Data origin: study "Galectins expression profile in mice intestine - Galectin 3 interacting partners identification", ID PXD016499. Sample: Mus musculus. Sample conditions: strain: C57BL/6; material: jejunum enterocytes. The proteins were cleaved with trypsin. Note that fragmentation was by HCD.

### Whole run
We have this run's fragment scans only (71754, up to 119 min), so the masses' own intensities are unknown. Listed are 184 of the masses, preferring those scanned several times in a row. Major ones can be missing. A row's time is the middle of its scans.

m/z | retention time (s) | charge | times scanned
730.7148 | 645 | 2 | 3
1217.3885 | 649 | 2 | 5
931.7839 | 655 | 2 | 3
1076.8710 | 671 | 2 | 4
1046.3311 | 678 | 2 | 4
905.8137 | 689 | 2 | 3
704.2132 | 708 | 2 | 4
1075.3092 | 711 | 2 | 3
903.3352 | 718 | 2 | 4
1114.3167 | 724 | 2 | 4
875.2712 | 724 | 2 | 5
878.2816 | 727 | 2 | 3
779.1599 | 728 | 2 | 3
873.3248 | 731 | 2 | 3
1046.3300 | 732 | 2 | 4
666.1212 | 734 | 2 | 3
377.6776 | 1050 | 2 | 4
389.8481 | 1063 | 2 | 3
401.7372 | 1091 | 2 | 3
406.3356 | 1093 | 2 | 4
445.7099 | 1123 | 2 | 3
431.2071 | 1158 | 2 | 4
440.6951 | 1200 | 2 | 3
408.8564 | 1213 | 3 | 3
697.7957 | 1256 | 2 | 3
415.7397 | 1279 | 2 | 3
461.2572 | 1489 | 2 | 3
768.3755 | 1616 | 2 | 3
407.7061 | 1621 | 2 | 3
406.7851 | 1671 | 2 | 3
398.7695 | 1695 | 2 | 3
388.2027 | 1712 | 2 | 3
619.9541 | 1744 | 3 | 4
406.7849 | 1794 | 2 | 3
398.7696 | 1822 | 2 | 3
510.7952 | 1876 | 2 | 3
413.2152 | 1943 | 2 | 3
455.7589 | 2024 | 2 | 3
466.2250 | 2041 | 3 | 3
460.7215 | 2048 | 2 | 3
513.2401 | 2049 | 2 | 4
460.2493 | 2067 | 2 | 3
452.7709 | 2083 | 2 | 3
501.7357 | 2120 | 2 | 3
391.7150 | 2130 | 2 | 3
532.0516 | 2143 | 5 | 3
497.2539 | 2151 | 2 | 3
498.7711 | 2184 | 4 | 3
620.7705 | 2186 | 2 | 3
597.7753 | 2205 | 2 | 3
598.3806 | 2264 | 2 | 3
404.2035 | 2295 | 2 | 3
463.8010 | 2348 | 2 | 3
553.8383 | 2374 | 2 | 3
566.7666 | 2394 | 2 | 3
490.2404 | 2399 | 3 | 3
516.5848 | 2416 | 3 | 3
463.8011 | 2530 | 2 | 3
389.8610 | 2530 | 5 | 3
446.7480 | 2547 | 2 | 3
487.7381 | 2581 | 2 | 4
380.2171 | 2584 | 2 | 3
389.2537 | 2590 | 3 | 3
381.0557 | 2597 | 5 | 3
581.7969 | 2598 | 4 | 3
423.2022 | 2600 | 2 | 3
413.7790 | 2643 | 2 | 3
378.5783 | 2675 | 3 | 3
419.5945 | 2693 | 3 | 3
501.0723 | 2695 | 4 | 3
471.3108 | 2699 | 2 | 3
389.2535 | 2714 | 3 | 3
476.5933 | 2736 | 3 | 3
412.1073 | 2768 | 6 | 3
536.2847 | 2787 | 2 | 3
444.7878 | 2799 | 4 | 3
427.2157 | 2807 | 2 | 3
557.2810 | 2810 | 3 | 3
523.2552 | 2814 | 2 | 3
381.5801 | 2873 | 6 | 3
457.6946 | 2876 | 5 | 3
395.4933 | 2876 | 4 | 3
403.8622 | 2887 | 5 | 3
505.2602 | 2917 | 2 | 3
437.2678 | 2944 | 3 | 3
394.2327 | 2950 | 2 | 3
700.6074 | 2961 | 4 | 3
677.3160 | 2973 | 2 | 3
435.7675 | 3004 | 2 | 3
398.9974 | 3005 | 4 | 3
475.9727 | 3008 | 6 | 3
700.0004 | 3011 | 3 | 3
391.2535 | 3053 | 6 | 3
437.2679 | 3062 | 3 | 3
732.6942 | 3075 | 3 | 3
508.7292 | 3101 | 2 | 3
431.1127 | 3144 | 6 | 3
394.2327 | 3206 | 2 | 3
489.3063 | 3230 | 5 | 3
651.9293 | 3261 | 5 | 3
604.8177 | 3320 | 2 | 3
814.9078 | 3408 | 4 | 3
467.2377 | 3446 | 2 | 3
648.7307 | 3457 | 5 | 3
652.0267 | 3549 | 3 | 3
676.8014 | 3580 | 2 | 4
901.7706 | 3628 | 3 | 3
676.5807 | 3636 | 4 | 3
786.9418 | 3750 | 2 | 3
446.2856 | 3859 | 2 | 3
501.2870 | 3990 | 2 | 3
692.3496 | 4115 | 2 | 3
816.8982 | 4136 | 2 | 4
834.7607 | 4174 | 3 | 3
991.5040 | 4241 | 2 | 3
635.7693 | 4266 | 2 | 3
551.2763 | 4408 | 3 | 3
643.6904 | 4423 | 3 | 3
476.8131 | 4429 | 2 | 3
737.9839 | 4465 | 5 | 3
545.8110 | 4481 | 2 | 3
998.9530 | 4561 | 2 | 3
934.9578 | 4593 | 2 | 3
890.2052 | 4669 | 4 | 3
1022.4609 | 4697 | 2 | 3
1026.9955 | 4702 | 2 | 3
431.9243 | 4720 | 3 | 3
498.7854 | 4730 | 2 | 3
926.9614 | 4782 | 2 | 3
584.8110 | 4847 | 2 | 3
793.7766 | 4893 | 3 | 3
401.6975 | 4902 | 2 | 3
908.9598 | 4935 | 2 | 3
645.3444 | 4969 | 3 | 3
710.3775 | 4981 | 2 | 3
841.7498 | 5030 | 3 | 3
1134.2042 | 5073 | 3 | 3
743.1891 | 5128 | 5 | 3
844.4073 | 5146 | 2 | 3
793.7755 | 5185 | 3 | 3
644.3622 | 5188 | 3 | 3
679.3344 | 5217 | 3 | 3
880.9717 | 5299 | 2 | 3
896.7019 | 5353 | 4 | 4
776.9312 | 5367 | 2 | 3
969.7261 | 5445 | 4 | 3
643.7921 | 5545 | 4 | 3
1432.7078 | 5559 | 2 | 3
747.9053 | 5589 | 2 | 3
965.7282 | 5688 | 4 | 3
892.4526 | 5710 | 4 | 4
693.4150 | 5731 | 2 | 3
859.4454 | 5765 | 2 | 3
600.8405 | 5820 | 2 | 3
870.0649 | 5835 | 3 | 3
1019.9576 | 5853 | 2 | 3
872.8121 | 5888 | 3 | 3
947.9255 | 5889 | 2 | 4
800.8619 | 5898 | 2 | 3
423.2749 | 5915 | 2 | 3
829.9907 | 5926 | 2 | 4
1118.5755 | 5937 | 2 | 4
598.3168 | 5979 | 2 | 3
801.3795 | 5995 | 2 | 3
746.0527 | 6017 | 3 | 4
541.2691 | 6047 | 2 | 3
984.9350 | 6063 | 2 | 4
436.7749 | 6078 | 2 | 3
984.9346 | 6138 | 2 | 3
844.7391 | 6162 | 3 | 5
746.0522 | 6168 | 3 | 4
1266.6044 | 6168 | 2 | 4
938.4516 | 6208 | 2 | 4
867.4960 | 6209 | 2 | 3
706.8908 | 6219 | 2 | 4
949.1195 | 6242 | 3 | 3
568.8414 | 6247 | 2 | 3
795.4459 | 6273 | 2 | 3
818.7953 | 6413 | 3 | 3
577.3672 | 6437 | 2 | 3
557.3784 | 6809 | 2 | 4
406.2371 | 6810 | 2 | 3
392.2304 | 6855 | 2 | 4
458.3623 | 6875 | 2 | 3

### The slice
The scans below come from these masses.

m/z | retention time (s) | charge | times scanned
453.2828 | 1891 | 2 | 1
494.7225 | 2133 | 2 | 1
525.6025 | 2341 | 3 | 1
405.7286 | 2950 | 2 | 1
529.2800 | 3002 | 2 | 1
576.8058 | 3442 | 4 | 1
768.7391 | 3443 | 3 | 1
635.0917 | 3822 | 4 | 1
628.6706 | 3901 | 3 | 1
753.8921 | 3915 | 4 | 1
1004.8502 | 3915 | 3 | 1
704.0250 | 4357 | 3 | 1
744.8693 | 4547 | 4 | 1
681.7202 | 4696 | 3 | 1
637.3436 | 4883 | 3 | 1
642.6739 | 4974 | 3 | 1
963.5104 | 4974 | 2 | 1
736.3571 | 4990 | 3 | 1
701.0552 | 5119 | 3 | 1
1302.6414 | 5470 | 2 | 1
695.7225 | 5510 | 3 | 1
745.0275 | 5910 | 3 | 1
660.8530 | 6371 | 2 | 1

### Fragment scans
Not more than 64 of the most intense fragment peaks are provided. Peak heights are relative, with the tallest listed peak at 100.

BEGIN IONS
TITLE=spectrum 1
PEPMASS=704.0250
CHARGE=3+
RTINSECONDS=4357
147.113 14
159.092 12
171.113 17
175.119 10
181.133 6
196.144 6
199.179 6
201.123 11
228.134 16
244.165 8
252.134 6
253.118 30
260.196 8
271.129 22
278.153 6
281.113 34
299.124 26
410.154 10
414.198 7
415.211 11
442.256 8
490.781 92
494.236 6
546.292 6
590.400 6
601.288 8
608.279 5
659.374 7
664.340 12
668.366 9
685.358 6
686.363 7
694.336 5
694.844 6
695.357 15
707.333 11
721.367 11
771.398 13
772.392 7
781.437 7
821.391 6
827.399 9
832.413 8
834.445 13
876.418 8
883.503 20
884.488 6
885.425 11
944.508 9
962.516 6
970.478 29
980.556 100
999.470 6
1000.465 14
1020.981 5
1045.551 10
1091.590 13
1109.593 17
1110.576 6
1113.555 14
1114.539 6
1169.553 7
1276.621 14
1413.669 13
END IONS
Assignments: 147.113 [y1+ +K], 278.153 [y2+ +M], 415.211 [y3+ +H], 601.288 [y4+ +W], 771.398 [y6+ +GL], 1000.465 [y8+ +ND], 1113.555 [y9+ +L], 1276.621 [y10+ +Y], 1413.669 [y11+ +H], 707.333 [y11++], 885.425 [y14++ +ENI], 970.478 [y16++ +GI], 171.113 [b2+ +GI], 228.134 [b3+ +G], 834.445 [b8+], 876.418 [y14-H2O++], 414.198 [internal-GIEN], 494.236 [internal-ENIH], 159.092 [immonium W]
Possible sequences:
- GIGIENIHYLNDGLWHMK (99%)

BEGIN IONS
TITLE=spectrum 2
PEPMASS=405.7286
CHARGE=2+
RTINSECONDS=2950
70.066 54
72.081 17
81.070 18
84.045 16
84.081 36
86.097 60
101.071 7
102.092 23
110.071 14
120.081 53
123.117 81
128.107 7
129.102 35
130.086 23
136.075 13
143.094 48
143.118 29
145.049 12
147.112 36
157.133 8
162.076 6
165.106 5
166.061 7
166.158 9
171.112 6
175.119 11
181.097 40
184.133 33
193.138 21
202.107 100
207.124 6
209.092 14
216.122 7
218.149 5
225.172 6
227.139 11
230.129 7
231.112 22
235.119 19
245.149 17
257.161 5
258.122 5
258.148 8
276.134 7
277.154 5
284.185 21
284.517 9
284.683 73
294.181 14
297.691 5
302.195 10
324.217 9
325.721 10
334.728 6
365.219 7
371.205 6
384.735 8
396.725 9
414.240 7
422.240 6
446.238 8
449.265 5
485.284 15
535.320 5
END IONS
Assignments: 147.112 [y1+ +K], 294.181 [y2+ +F], 365.219 [y3+ +A], 422.240 [y4+ +G], 535.320 [y5+ +I], 276.134 [b2+ +KM[Oxidation]], 446.238 [b4+ +IG], 129.102 [y1-H2O+], 130.086 [y1-NH3+], 277.154 [y2-NH3+], 258.122 [b2-H2O+], 371.205 [b3-H2O+], 396.725 [parent-H2O++], 84.081 [immonium K-NH3], 86.097 [immonium L/I], 120.081 [immonium F]
Possible sequences:
- KM[Oxidation]IGAFK (90%)

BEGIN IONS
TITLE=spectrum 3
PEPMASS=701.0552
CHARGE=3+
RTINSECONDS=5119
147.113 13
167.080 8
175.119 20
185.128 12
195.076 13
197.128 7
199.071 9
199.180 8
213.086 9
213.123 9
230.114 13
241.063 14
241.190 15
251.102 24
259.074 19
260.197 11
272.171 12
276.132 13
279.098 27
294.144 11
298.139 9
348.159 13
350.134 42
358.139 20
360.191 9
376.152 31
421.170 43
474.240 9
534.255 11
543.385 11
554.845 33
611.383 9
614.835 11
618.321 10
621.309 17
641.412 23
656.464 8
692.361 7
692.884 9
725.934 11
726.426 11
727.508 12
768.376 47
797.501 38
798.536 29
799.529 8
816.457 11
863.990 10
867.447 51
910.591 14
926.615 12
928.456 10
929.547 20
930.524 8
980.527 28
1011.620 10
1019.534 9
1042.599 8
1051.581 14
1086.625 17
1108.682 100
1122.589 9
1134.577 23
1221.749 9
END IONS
Assignments: 175.119 [y1+ +R], 272.171 [y2+ +P], 641.412 [y6+], 797.501 [y8+ +GV], 910.591 [y9+ +L], 1011.620 [y10+ +T], 1108.682 [y11+ +P], 554.845 [y11++], 1221.749 [y12+ +L], 611.383 [y12++], 725.934 [y14++ +TQ], 376.152 [b3+ +[Acetyl]-M[Oxidation]SV], 213.086 [b2-CH4SO+], 259.074 [b2-H2O+], 358.139 [b3-H2O+], 348.159 [a3+]
Possible sequences:
- [Acetyl]-M[Oxidation]SVFQTQLPTLGVGALKPR (85%)

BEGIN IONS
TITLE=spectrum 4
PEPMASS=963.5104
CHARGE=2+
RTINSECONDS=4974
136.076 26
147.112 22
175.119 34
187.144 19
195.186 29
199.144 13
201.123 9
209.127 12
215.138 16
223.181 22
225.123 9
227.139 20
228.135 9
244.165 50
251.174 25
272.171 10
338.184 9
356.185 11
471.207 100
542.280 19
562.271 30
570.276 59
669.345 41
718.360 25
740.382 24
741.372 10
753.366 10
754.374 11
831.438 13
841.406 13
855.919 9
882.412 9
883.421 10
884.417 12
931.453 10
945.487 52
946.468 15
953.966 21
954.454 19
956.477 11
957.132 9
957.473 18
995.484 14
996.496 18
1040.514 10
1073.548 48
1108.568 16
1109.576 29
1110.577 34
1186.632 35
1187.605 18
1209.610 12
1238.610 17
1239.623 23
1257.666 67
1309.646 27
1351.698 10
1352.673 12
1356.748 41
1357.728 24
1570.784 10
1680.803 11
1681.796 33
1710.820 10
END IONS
Assignments: 175.119 [y1+ +R], 338.184 [y2+ +Y], 562.271 [y4+ +SH], 718.360 [y6+ +GV], 831.438 [y7+ +L], 945.487 [y8+ +N], 1073.548 [y9+ +Q], 1186.632 [y10+ +L], 1257.666 [y11+ +A], 1356.748 [y12+ +V], 227.139 [b2+ +[Acetyl]-IA], 356.185 [b3+ +E], 471.207 [b4+ +D], 570.276 [b5+ +V], 669.345 [b6+ +V], 740.382 [b7+ +A], 209.127 [b2-H2O+], 199.144 [a2+], 542.280 [a5+], 228.135 [internal-NL], 136.076 [immonium Y]
Possible sequences:
- [Acetyl]-IAEDVVALQNLGVSHYR (90%)

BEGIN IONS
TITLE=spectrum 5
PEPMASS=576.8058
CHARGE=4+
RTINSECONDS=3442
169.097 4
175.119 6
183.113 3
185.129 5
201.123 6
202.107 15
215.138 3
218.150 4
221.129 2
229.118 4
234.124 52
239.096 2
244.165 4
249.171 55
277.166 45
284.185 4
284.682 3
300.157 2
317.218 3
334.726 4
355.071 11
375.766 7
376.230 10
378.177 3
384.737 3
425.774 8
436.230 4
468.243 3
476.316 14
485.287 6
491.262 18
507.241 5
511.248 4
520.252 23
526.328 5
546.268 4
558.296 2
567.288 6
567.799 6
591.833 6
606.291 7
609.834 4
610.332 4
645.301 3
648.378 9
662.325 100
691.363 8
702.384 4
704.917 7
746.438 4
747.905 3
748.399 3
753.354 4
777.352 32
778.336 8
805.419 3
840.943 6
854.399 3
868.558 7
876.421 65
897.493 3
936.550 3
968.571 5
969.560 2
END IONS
Assignments: 218.150 [y2+ +AK], 317.218 [y3+ +V], 609.834 [y11++], 691.363 [y12++ +Y], 747.905 [y13++ +I], 805.419 [y14++ +D], 840.943 [y15++ +A], 229.118 [b2+ +ID], 511.248 [b5+ +NPA], 201.123 [a2+], 610.332 [y11++ 13C]
Possible sequences:
- IDNPAIADIYTEHAHQVVVAK (90%)

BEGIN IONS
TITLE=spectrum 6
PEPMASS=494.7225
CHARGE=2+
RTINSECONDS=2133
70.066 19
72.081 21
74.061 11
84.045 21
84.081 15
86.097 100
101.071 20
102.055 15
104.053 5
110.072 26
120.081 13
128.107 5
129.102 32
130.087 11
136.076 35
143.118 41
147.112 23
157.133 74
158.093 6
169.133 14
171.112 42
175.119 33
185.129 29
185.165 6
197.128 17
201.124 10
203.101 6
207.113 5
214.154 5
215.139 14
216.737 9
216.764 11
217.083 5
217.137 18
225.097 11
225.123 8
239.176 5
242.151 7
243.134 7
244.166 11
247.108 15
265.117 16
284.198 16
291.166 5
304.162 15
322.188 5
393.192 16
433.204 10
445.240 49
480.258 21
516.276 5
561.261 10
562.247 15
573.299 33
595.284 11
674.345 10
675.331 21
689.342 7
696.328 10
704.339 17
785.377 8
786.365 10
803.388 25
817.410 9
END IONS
Assignments: 175.119 [y1+ +R], 322.188 [y2+ +F], 480.258 [y4+ +GT], 595.284 [y5+ +D], 696.328 [y6+ +T], 158.093 [y1-NH3+], 102.055 [a1+], 265.117 [a2+], 74.061 [immonium T], 84.045 [immonium E-H2O], 120.081 [immonium F], 136.076 [immonium Y]
Possible sequences:
- EYTDGTFR (90%)
Likely co-fragmented peptide: AVIMGAPGSGK/2 at m/z 494.27, with 147.112 [y1+], 171.112 [b2+], 284.198 [b3+], 291.166 [y3+], 445.240 [y5+], 516.276 [y6+], 573.299 [y7+], 704.339 [y8+]

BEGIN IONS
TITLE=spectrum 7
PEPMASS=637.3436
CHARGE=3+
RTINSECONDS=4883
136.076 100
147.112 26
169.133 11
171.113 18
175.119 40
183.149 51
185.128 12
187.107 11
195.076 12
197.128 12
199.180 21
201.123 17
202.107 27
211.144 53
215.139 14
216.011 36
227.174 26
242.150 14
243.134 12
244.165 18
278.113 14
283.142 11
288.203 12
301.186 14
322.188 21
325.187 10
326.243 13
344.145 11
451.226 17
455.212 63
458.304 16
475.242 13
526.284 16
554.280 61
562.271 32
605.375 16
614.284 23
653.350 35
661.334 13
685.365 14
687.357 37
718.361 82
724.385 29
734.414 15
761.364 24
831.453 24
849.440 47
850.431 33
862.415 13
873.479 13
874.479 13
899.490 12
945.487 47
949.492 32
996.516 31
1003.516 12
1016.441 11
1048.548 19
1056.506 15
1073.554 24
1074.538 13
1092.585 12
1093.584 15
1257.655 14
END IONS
Relative to scan 4, this peptide measures about 16.00 Da lighter. The peaks in common include scan 4's y1+, y4+, y6+, y7+, y8+, y9+ and y11+. Shifted by that mass: that scan's b2+ to 211.144, b4+ to 455.212, b5+ to 554.280, b6+ to 653.350, b7+ to 724.385.
Assignments: 175.119 [y1+ +R], 475.242 [y3+ +HY], 562.271 [y4+ +S], 661.334 [y5+ +V], 718.361 [y6+ +G], 831.453 [y7+ +L], 945.487 [y8+ +N], 1073.554 [y9+ +Q], 1257.655 [y11+ +AL], 850.431 [y15++], 211.144 [b2+ +[Delta:H(2)C(2)]-IA], 455.212 [b4+ +ED], 554.280 [b5+ +V], 653.350 [b6+ +V], 724.385 [b7+ +A], 1056.506 [y9-NH3+], 183.149 [a2+], 526.284 [a5+], 171.113 [internal-VA], 185.128 [internal-AL], 187.107 [internal-VS], 242.150 [internal-LQ], 344.145 [internal-EDV], 136.076 [immonium Y]
Possible sequences:
- [Delta:H(2)C(2)]-IAEDVVALQNLGVSHYR (90%)

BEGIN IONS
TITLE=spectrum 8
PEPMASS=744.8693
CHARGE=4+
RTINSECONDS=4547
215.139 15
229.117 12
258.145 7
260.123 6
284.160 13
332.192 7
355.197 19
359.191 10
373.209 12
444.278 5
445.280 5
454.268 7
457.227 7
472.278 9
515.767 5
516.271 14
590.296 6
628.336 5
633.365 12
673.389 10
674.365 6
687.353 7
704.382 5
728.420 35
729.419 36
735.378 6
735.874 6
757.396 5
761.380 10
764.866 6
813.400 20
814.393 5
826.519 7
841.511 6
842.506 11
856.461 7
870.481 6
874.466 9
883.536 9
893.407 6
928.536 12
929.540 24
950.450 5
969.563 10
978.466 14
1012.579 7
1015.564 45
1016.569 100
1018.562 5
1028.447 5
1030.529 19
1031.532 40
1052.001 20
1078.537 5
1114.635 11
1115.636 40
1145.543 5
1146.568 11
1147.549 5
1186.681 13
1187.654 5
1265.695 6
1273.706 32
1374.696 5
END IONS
Assignments: no assignments
Possible sequences: no confident match

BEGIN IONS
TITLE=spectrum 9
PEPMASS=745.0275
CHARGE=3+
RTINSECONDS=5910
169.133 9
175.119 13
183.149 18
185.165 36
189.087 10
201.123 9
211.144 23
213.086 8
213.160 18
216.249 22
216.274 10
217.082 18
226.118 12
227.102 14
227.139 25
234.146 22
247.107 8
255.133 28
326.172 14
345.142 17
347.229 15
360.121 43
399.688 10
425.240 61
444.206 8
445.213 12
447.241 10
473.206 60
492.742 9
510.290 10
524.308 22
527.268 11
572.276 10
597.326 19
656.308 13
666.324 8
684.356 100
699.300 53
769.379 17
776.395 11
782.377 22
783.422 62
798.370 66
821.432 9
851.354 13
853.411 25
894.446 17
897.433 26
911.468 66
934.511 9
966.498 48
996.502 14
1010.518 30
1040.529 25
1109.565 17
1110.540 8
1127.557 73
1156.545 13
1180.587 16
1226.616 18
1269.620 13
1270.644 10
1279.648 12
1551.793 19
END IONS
Assignments: 175.119 [y1+ +R], 527.268 [y4+ +HSQ], 656.308 [y5+ +E], 1156.545 [y9+], 1269.620 [y10+ +I], 255.133 [b2+ +[Delta:H(2)C(2)]-VE], 851.354 [b7+], 227.139 [a2+]
Possible sequences:
- [Delta:H(2)C(2)]-VEYFDNGIIC[Carbamidomethyl]NLIEHSQR (40%)

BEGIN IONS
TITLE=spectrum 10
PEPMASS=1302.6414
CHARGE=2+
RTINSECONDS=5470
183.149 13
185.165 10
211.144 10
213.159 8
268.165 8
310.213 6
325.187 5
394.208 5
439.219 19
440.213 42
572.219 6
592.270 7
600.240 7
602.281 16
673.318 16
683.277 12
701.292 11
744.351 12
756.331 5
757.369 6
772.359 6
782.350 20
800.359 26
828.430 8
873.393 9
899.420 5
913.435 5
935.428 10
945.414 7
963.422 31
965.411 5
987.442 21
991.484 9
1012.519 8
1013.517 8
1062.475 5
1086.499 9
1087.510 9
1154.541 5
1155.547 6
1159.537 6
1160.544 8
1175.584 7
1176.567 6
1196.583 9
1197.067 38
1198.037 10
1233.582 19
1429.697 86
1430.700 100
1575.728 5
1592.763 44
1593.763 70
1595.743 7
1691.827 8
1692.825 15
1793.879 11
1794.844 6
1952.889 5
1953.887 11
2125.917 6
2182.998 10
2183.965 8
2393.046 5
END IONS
Assignments: 439.219 [y3+ +YEK], 602.281 [y4+ +Y], 673.318 [y5+ +A], 744.351 [y6+ +A], 873.393 [y7+ +E], 987.442 [y8+ +N], 1086.499 [y9+ +V], 1233.582 [y10+ +F], 1429.697 [y12+ +PV], 1592.763 [y13+ +Y], 1691.827 [y14+ +V], 1952.889 [y16+ +C[Carbamidomethyl]T], 1196.583 [y21++], 213.159 [b2+ +VI], 310.213 [b3+ +P], 913.435 [b9+], 1012.519 [b10+ +V], 1175.584 [b11+ +Y], 1575.728 [y13-NH3+], 185.165 [a2+], 268.165 [internal-PLG], 325.187 [internal-PLGG], 440.213 [internal-PLGGD], 600.240 [internal-PLGGDC[Carbamidomethyl]], 1013.517 [b10+ 13C], 1087.510 [y9+ 13C], 1430.700 [y12+ 13C], 1593.763 [y13+ 13C], 1692.825 [y14+ 13C], 1953.887 [y16+ 13C]
Possible sequences:
- VIPLGGDC[Carbamidomethyl]TVYPVFVNEAAYYEK (99%)

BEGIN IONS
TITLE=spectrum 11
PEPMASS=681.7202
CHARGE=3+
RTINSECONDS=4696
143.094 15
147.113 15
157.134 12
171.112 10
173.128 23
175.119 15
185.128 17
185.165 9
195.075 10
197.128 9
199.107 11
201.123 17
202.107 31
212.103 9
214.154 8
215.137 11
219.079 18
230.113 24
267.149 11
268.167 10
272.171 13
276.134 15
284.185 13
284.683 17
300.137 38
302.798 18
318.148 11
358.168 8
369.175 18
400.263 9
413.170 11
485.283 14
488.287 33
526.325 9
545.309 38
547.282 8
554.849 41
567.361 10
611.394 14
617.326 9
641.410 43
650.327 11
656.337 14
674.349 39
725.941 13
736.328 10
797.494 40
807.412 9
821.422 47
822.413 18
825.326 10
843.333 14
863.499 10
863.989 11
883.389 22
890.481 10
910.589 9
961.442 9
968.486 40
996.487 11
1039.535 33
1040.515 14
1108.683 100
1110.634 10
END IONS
Against scan 3, this peptide measures about 58.01 Da lighter. Recurring here: that scan's y2+, y6+, y8+, y9+, y11+, y11++, y12++ and y14++. Shifted by that mass: scan 3's b3+ to 318.148.
Assignments: 175.119 [y1+ +R], 272.171 [y2+ +P], 400.263 [y3+ +K], 641.410 [y6+ +GAL], 797.494 [y8+ +GV], 910.589 [y9+ +L], 1108.683 [y11+ +PT], 554.849 [y11++], 611.394 [y12++ +L], 725.941 [y14++ +TQ], 863.499 [y16++ +FQ], 219.079 [b2+ +MS], 318.148 [b3+ +V], 567.361 [y5-NH3+], 284.185 [y5-NH3++], 300.137 [b3-H2O+]
Possible sequences:
- MSVFQTQLPTLGVGALKPR (99%)
Likely co-fragmented peptide: LATGSDDNC[Carbamidomethyl]AAFFEGPPFK/3 at m/z 681.98, with 147.113 [y1+], 185.128 [b2+], 488.287 [y4+], 545.309 [y5+], 674.349 [y6+], 821.422 [y7+], 968.486 [y8+]

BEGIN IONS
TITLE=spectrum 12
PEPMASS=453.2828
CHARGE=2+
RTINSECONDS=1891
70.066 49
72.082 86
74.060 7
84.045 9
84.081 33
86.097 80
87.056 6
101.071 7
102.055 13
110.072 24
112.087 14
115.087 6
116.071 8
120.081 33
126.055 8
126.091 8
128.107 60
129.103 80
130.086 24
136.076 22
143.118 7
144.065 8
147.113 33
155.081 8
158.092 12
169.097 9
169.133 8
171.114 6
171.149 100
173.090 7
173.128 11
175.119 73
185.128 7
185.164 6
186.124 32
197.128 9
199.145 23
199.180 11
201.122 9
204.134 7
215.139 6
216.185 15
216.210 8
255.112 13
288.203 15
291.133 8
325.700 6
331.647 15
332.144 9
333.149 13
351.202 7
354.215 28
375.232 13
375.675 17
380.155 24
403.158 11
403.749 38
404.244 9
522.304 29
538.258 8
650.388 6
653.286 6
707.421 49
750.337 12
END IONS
Assignments: 175.119 [y1+ +R], 288.203 [y2+ +I], 375.232 [y3+ +S], 522.304 [y4+ +F], 325.700 [y5++ +K], 707.421 [y6+ +G], 354.215 [y6++], 403.749 [y7++ +V], 199.145 [b2+ +VV], 158.092 [y1-NH3+], 171.149 [a2+], 173.128 [internal-SI-CO], 186.124 [internal-GK], 201.122 [internal-SI], 72.082 [immonium V], 84.081 [immonium K-NH3], 86.097 [immonium L/I], 112.087 [immonium R-NH3], 120.081 [immonium F]
Possible sequences:
- VVGKFSIR (99%)

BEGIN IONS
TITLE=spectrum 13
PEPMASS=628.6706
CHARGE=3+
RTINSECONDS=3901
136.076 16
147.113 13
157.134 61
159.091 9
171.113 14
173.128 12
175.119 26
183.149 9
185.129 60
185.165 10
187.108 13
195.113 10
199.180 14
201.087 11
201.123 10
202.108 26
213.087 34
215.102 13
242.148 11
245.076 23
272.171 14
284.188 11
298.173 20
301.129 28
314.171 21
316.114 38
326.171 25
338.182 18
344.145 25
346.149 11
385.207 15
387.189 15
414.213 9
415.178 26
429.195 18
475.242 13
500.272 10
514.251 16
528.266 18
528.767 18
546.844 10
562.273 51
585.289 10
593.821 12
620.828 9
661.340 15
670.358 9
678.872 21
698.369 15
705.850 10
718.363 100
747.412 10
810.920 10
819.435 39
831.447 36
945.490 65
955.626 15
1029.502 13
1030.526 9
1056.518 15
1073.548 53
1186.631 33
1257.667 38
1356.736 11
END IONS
Against scan 7, the neutral mass is about 26.02 Da lighter. Recurring here: that scan's y3+, y4+, y5+, y6+, y7+, y8+, y9+ and y11+. Shifted by that mass: scan 7's b2+ to 185.129, b4+ to 429.195, b5+ to 528.266, b7+ to 698.369.
Assignments: 175.119 [y1+ +R], 338.182 [y2+ +Y], 475.242 [y3+ +H], 562.273 [y4+ +S], 661.340 [y5+ +V], 718.363 [y6+ +G], 831.447 [y7+ +L], 945.490 [y8+ +N], 1073.548 [y9+ +Q], 1186.631 [y10+ +L], 593.821 [y10++], 1257.667 [y11+ +A], 1356.736 [y12+ +V], 678.872 [y12++], 185.129 [b2+ +IA], 314.171 [b3+ +E], 429.195 [b4+ +D], 528.266 [b5+ +V], 698.369 [b7+ +VA], 1056.518 [y9-NH3+], 528.767 [y9-NH3++], 620.828 [y11-NH3++], 670.358 [y12-NH3++], 157.134 [a2+], 500.272 [a5+], 171.113 [internal-VA], 187.108 [internal-VS], 201.087 [internal-AE], 215.102 [internal-DV], 242.148 [internal-LQ], 245.076 [internal-ED], 301.129 [internal-HY], 316.114 [internal-AED], 344.145 [internal-EDV], 385.207 [internal-DVVA], 136.076 [immonium Y]
Possible sequences:
- IAEDVVALQNLGVSHYR (99%)

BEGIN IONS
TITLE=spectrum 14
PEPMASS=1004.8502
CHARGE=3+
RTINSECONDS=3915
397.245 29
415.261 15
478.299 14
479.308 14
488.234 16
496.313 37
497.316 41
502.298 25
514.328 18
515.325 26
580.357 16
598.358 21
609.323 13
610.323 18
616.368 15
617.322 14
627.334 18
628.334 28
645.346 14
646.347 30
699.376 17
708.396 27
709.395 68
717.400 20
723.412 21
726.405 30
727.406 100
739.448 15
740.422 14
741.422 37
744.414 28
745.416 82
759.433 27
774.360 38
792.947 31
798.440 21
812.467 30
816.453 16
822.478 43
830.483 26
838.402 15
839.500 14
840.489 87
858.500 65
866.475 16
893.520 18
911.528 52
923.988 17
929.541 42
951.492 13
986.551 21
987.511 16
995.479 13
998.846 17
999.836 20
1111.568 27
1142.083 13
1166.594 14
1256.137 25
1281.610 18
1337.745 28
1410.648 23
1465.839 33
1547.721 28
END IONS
Assignments: 502.298 [y5+], 617.322 [y6+ +D], 1166.594 [y10+], 1281.610 [y11+ +D], 1410.648 [y12+ +E], 1547.721 [y13+ +H], 774.360 [y13++], 838.402 [y14++ +K], 951.492 [y16++ +LL], 1111.568 [b10+], 1337.745 [b12+ +LL], 1465.839 [b13+ +K], 866.475 [b15++ +HE], 923.988 [b16++ +D], 1142.083 [b19++ +C[Carbamidomethyl]YI], 1256.137 [b21++ +LD], 792.947 [b14-H2O++], 995.479 [b17-NH3++], 998.846 [parent-H2O+++]
Possible sequences:
- EVATRPLTQDLLKHEDC[Carbamidomethyl]YILDQGGLK (90%)

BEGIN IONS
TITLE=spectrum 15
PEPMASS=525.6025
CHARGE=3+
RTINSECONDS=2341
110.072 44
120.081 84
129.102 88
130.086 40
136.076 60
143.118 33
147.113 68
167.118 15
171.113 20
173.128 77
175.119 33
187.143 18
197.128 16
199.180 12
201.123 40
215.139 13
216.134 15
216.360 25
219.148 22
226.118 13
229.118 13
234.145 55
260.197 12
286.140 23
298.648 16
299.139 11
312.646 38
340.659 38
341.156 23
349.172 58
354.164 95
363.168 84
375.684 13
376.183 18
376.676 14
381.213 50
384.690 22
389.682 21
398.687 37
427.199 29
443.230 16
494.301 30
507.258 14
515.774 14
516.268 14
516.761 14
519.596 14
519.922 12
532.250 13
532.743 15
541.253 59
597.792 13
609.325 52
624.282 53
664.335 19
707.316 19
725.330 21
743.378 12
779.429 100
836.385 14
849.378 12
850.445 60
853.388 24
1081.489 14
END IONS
Assignments: 147.113 [y1+ +K], 234.145 [y2+ +S], 381.213 [y3+ +F], 494.301 [y4+ +I], 609.325 [y5+ +D], 779.429 [y7+ +GI], 624.282 [b5+], 312.646 [b5++], 725.330 [b6+ +T], 363.168 [b6++], 398.687 [b7++ +A], 853.388 [b8+ +G], 427.199 [b8++], 1081.489 [b10+ +ID], 541.253 [b10++], 597.792 [b11++ +I], 129.102 [y1-H2O+], 130.086 [y1-NH3+], 216.134 [y2-H2O+], 707.316 [b6-H2O+], 354.164 [b6-H2O++], 389.682 [b7-H2O++], 532.250 [b10-H2O++], 532.743 [b10-NH3++], 519.596 [parent-H2O+++], 519.922 [parent-NH3+++], 143.118 [internal-GI-CO], 171.113 [internal-GI], 201.123 [internal-ID-CO], 229.118 [internal-ID], 286.140 [internal-GID], 110.072 [immonium H], 120.081 [immonium F]
Possible sequences:
- HRESNTAGIDIFSK (99%)

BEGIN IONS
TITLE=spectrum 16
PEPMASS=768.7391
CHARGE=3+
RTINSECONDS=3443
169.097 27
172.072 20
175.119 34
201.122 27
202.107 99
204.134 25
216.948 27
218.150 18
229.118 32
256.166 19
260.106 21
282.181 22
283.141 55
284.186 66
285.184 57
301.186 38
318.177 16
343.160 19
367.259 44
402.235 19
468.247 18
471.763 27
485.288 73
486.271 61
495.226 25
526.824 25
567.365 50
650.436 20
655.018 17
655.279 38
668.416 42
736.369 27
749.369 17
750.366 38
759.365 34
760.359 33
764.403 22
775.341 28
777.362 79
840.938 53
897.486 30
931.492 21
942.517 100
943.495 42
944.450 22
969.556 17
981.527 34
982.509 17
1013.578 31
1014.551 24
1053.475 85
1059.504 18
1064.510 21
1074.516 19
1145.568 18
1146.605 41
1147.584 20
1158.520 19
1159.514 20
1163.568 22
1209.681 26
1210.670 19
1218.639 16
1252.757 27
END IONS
The same neutral mass as scan 5, at another charge and at about the same time. Shared peaks include scan 5's b2+, y2+ and y15++.
Assignments: 218.150 [y2+ +AK], 840.938 [y15++], 897.486 [y16++ +I], 981.527 [y18++ +PA], 229.118 [b2+ +ID], 343.160 [b3+ +N], 486.271 [y9-NH3++], 201.122 [a2+]
Possible sequences:
- IDNPAIADIYTEHAHQVVVAK (70%)

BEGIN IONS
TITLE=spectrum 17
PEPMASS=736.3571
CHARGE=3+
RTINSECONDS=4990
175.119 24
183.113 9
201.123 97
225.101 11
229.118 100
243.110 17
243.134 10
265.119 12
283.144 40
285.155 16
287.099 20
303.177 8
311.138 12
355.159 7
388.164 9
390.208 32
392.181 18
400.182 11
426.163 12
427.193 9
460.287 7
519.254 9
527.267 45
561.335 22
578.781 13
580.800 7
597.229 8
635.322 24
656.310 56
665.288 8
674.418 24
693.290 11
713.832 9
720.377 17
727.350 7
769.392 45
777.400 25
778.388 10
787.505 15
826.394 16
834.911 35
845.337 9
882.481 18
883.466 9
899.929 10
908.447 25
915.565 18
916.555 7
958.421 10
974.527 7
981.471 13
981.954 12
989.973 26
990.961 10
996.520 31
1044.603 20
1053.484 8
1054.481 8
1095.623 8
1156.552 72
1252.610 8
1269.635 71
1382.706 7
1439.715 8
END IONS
Assignments: 175.119 [y1+ +R], 303.177 [y2+ +Q], 390.208 [y3+ +S], 527.267 [y4+ +H], 656.310 [y5+ +E], 769.392 [y6+ +I], 882.481 [y7+ +L], 996.520 [y8+ +N], 1156.552 [y9+ +C[Carbamidomethyl]], 578.781 [y9++], 1269.635 [y10+ +I], 635.322 [y10++], 1382.706 [y11+ +I], 720.377 [y12++ +G], 777.400 [y13++ +N], 834.911 [y14++ +D], 908.447 [y15++ +F], 989.973 [y16++ +Y], 229.118 [b2+ +VE], 392.181 [b3+ +Y], 1252.610 [y10-NH3+], 826.394 [y14-NH3++], 899.929 [y15-NH3++], 981.471 [y16-NH3++], 201.123 [a2+], 243.134 [internal-IE], 283.144 [internal-YF-CO], 285.155 [internal-NGI], 287.099 [internal-DNG], 311.138 [internal-YF], 388.164 [internal-IC[Carbamidomethyl]N], 400.182 [internal-DNGI], 426.163 [internal-YFD]
Possible sequences:
- VEYFDNGIIC[Carbamidomethyl]NLIEHSQR (99%)

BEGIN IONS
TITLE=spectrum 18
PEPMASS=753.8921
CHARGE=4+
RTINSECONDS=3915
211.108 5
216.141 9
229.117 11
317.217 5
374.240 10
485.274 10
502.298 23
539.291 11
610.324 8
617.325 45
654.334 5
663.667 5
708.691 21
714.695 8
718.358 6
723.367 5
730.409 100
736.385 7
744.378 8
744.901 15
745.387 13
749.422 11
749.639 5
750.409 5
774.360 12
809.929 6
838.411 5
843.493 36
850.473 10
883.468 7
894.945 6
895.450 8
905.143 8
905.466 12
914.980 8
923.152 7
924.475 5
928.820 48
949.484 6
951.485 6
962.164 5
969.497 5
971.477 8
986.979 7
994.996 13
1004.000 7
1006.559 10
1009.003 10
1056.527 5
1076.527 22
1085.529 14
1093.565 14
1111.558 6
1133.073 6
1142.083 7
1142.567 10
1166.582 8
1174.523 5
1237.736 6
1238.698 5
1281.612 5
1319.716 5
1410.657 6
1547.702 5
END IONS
The same neutral mass as scan 14, at another charge and at about the same time. Recurring here: scan 14's y6+, y10+, y11+, y12+, y13+, y13++, y14++ and y16++.
Assignments: 317.217 [y3+ +GLK], 374.240 [y4+ +G], 502.298 [y5+ +Q], 617.325 [y6+ +D], 730.409 [y7+ +L], 843.493 [y8+ +I], 1006.559 [y9+ +Y], 1166.582 [y10+ +C[Carbamidomethyl]], 1281.612 [y11+ +D], 1410.657 [y12+ +E], 1547.702 [y13+ +H], 774.360 [y13++], 838.411 [y14++ +K], 894.945 [y15++ +L], 951.485 [y16++ +L], 1009.003 [y17++ +D], 905.143 [y23+++], 928.820 [y24+++ +A], 229.117 [b2+ +EV], 1111.558 [b10+], 1004.000 [b17++], 1085.529 [b18++ +Y], 1142.083 [b19++ +I], 485.274 [y5-NH3+], 211.108 [b2-H2O+], 539.291 [b5-H2O+], 749.422 [b7-H2O+], 750.409 [b7-NH3+], 850.473 [b8-H2O+], 1093.565 [b10-H2O+], 1319.716 [b12-H2O+], 914.980 [b16-H2O++], 994.996 [b17-H2O++], 1076.527 [b18-H2O++], 1133.073 [b19-H2O++], 749.639 [parent-NH3++++], 895.450 [y15++ 13C]
Possible sequences:
- EVATRPLTQDLLKHEDC[Carbamidomethyl]YILDQGGLK (99%)

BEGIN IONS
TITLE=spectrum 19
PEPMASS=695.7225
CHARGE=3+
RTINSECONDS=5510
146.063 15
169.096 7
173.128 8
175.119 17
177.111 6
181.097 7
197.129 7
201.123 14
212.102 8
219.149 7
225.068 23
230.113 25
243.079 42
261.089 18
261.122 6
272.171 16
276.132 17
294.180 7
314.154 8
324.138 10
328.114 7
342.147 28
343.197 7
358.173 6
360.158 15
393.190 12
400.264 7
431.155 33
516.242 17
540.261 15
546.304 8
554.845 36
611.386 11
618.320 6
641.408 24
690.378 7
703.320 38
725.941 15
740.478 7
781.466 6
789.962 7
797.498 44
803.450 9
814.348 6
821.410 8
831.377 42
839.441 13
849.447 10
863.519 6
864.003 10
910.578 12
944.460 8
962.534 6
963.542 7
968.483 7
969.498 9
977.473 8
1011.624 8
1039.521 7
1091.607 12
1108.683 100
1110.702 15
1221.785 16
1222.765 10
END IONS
Relative to scan 3, this peptide measures about 16.00 Da lighter. Shared peaks include that scan's y6+, y8+, y9+, y10+, y11+, y11++, y12++ and y14++. Shifted by that mass: scan 3's b3+ to 360.158.
Assignments: 175.119 [y1+ +R], 272.171 [y2+ +P], 400.264 [y3+ +K], 641.408 [y6+ +GAL], 740.478 [y7+ +V], 797.498 [y8+ +G], 910.578 [y9+ +L], 1011.624 [y10+ +T], 1108.683 [y11+ +P], 554.845 [y11++], 611.386 [y12++ +L], 725.941 [y14++ +TQ], 789.962 [y15++ +Q], 261.089 [b2+ +[Acetyl]-MS], 360.158 [b3+ +V], 977.473 [b8+], 243.079 [b2-H2O+], 342.147 [b3-H2O+], 146.063 [a1+], 212.102 [internal-QT-H2O], 230.113 [internal-QT], 276.132 [internal-FQ], 343.197 [internal-TQL], 358.173 [internal-QTQ]
Possible sequences:
- [Acetyl]-MSVFQTQLPTLGVGALKPR (85%)

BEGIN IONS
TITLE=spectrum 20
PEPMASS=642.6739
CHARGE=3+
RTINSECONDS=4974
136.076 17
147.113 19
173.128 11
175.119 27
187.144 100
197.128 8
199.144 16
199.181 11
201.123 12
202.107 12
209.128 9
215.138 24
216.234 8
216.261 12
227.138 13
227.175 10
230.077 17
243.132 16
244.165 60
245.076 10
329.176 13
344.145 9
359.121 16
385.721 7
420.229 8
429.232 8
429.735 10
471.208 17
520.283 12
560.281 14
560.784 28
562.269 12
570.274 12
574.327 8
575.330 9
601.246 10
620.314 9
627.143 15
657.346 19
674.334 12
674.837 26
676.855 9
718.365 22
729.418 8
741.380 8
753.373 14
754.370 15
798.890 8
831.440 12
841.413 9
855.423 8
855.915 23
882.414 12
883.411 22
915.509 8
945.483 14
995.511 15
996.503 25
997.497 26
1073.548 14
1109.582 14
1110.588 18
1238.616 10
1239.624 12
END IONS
Same neutral mass as scan 4, at another charge and at about the same time. The peaks in common include that scan's b4+, b5+, y1+, y4+, y6+, y7+, y8+ and y9+.
Assignments: 175.119 [y1+ +R], 562.269 [y4+ +SHY], 718.365 [y6+ +GV], 831.440 [y7+ +L], 945.483 [y8+ +N], 1073.548 [y9+ +Q], 227.138 [b2+ +[Acetyl]-IA], 471.208 [b4+ +ED], 570.274 [b5+ +V], 209.128 [b2-H2O+], 199.144 [a2+], 136.076 [immonium Y]
Possible sequences:
- [Acetyl]-IAEDVVALQNLGVSHYR (90%)

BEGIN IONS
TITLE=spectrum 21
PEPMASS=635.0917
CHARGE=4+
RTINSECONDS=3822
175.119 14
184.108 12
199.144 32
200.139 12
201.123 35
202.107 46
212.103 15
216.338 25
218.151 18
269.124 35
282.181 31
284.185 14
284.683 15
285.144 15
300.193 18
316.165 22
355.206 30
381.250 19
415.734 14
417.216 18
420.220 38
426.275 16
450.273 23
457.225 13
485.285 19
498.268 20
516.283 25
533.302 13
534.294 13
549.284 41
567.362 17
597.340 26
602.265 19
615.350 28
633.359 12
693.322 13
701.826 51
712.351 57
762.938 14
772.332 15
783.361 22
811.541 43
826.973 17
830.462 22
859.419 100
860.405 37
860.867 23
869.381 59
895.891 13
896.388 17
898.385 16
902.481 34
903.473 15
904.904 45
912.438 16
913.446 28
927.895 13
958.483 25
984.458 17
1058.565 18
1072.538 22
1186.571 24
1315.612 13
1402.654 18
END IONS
Assignments: 218.151 [y2+ +AK], 830.462 [y8+], 415.734 [y8++], 485.285 [y14+++], 762.938 [y15++ +A], 826.973 [y16++ +Q], 772.332 [b8+], 200.139 [y2-H2O+], 201.123 [y2-NH3+], 300.193 [y3-NH3+], 1058.565 [b21-H2O++]
Possible sequences:
- GAHSFNSALQAGRPVTLPDITSVAK (80%)
Likely co-fragmented peptide: VVTVFSVADGYSENNVFYGHHAK/4 at m/z 635.81, with 199.144 [b2+], 355.206 [y3+], 633.359 [b6+], 712.351 [y6+], 859.419 [y7+], 958.483 [y8+], 1072.538 [y9+], 1186.571 [y10+], 1315.612 [y11+], 1402.654 [y12+]

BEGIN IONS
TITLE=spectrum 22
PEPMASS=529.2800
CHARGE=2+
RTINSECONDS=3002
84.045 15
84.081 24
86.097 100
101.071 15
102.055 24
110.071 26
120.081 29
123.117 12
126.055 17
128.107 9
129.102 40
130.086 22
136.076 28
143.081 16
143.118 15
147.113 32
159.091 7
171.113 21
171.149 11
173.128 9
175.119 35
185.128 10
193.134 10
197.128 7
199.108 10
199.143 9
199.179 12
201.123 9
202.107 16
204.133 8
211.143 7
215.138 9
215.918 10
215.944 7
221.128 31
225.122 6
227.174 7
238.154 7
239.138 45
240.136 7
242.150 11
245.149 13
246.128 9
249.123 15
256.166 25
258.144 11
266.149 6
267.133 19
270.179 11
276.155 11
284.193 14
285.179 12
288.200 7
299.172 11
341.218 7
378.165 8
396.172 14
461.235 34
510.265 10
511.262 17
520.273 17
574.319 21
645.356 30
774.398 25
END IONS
Assignments: 147.113 [y1+ +K], 276.155 [y2+ +E], 461.235 [y4+ +GQ], 574.319 [y5+ +L], 645.356 [y6+ +A], 774.398 [y7+ +E], 129.102 [y1-H2O+], 130.086 [y1-NH3+], 258.144 [y2-H2O+], 266.149 [b2-H2O+], 267.133 [b2-NH3+], 396.172 [b3-NH3+], 143.081 [a1+], 256.166 [a2+], 520.273 [parent-H2O++], 242.150 [internal-ALG], 299.172 [internal-LGQ], 84.045 [immonium E-H2O], 84.081 [immonium K-NH3], 86.097 [immonium L/I], 101.071 [immonium Q], 102.055 [immonium E]
Possible sequences:
- [Acetyl]-QLEALGQEK (65%)

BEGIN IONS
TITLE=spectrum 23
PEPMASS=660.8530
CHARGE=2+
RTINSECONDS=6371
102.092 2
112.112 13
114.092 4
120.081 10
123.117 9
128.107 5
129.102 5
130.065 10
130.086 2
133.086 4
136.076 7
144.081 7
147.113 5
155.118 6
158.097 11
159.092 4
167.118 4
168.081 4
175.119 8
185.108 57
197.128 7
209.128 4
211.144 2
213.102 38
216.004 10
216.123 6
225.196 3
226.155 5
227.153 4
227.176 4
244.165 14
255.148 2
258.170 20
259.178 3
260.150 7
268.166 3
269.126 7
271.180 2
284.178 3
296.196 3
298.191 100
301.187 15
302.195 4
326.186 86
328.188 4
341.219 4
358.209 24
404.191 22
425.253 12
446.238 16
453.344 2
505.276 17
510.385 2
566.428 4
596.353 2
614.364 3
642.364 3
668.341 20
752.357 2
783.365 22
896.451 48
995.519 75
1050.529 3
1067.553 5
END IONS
Assignments: 147.113 [y1+ +K], 244.165 [y2+ +P], 301.187 [y3+ +G], 358.209 [y4+ +G], 505.276 [y5+ +F], 668.341 [y6+ +Y], 783.365 [y7+ +D], 896.451 [y8+ +L], 995.519 [y9+ +V], 326.186 [b2+ +[Delta:H(2)C(2)]-IW], 425.253 [b3+ +V], 129.102 [y1-H2O+], 130.086 [y1-NH3+], 226.155 [y2-H2O+], 112.112 [a1+], 298.191 [a2+], 328.188 [internal-VLD], 120.081 [immonium F], 136.076 [immonium Y], 159.092 [immonium W]
Possible sequences:
- [Delta:H(2)C(2)]-IWVLDYFGGPK (80%)

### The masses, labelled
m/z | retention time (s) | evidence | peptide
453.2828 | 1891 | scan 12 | VVGKFSIR
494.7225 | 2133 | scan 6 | EYTDGTFR
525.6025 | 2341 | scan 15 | HRESNTAGIDIFSK
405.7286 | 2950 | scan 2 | KM[Oxidation]IGAFK
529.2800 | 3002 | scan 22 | [Acetyl]-QLEALGQEK (uncertain)
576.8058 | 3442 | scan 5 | IDNPAIADIYTEHAHQVVVAK
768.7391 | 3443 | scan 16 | IDNPAIADIYTEHAHQVVVAK (uncertain)
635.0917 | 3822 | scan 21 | GAHSFNSALQAGRPVTLPDITSVAK (uncertain)
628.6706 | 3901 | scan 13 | IAEDVVALQNLGVSHYR
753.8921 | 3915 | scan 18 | EVATRPLTQDLLKHEDC[Carbamidomethyl]YILDQGGLK
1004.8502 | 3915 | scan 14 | EVATRPLTQDLLKHEDC[Carbamidomethyl]YILDQGGLK
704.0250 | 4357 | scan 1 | GIGIENIHYLNDGLWHMK
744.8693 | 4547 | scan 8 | no label
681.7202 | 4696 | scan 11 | MSVFQTQLPTLGVGALKPR
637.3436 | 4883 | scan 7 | [Delta:H(2)C(2)]-IAEDVVALQNLGVSHYR
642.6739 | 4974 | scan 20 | [Acetyl]-IAEDVVALQNLGVSHYR
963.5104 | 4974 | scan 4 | [Acetyl]-IAEDVVALQNLGVSHYR
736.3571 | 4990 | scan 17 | VEYFDNGIIC[Carbamidomethyl]NLIEHSQR
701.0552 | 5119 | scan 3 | [Acetyl]-M[Oxidation]SVFQTQLPTLGVGALKPR
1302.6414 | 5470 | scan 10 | VIPLGGDC[Carbamidomethyl]TVYPVFVNEAAYYEK
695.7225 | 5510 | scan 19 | [Acetyl]-MSVFQTQLPTLGVGALKPR
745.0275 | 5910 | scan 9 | [Delta:H(2)C(2)]-VEYFDNGIIC[Carbamidomethyl]NLIEHSQR (only a guess)
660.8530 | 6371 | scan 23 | [Delta:H(2)C(2)]-IWVLDYFGGPK (uncertain)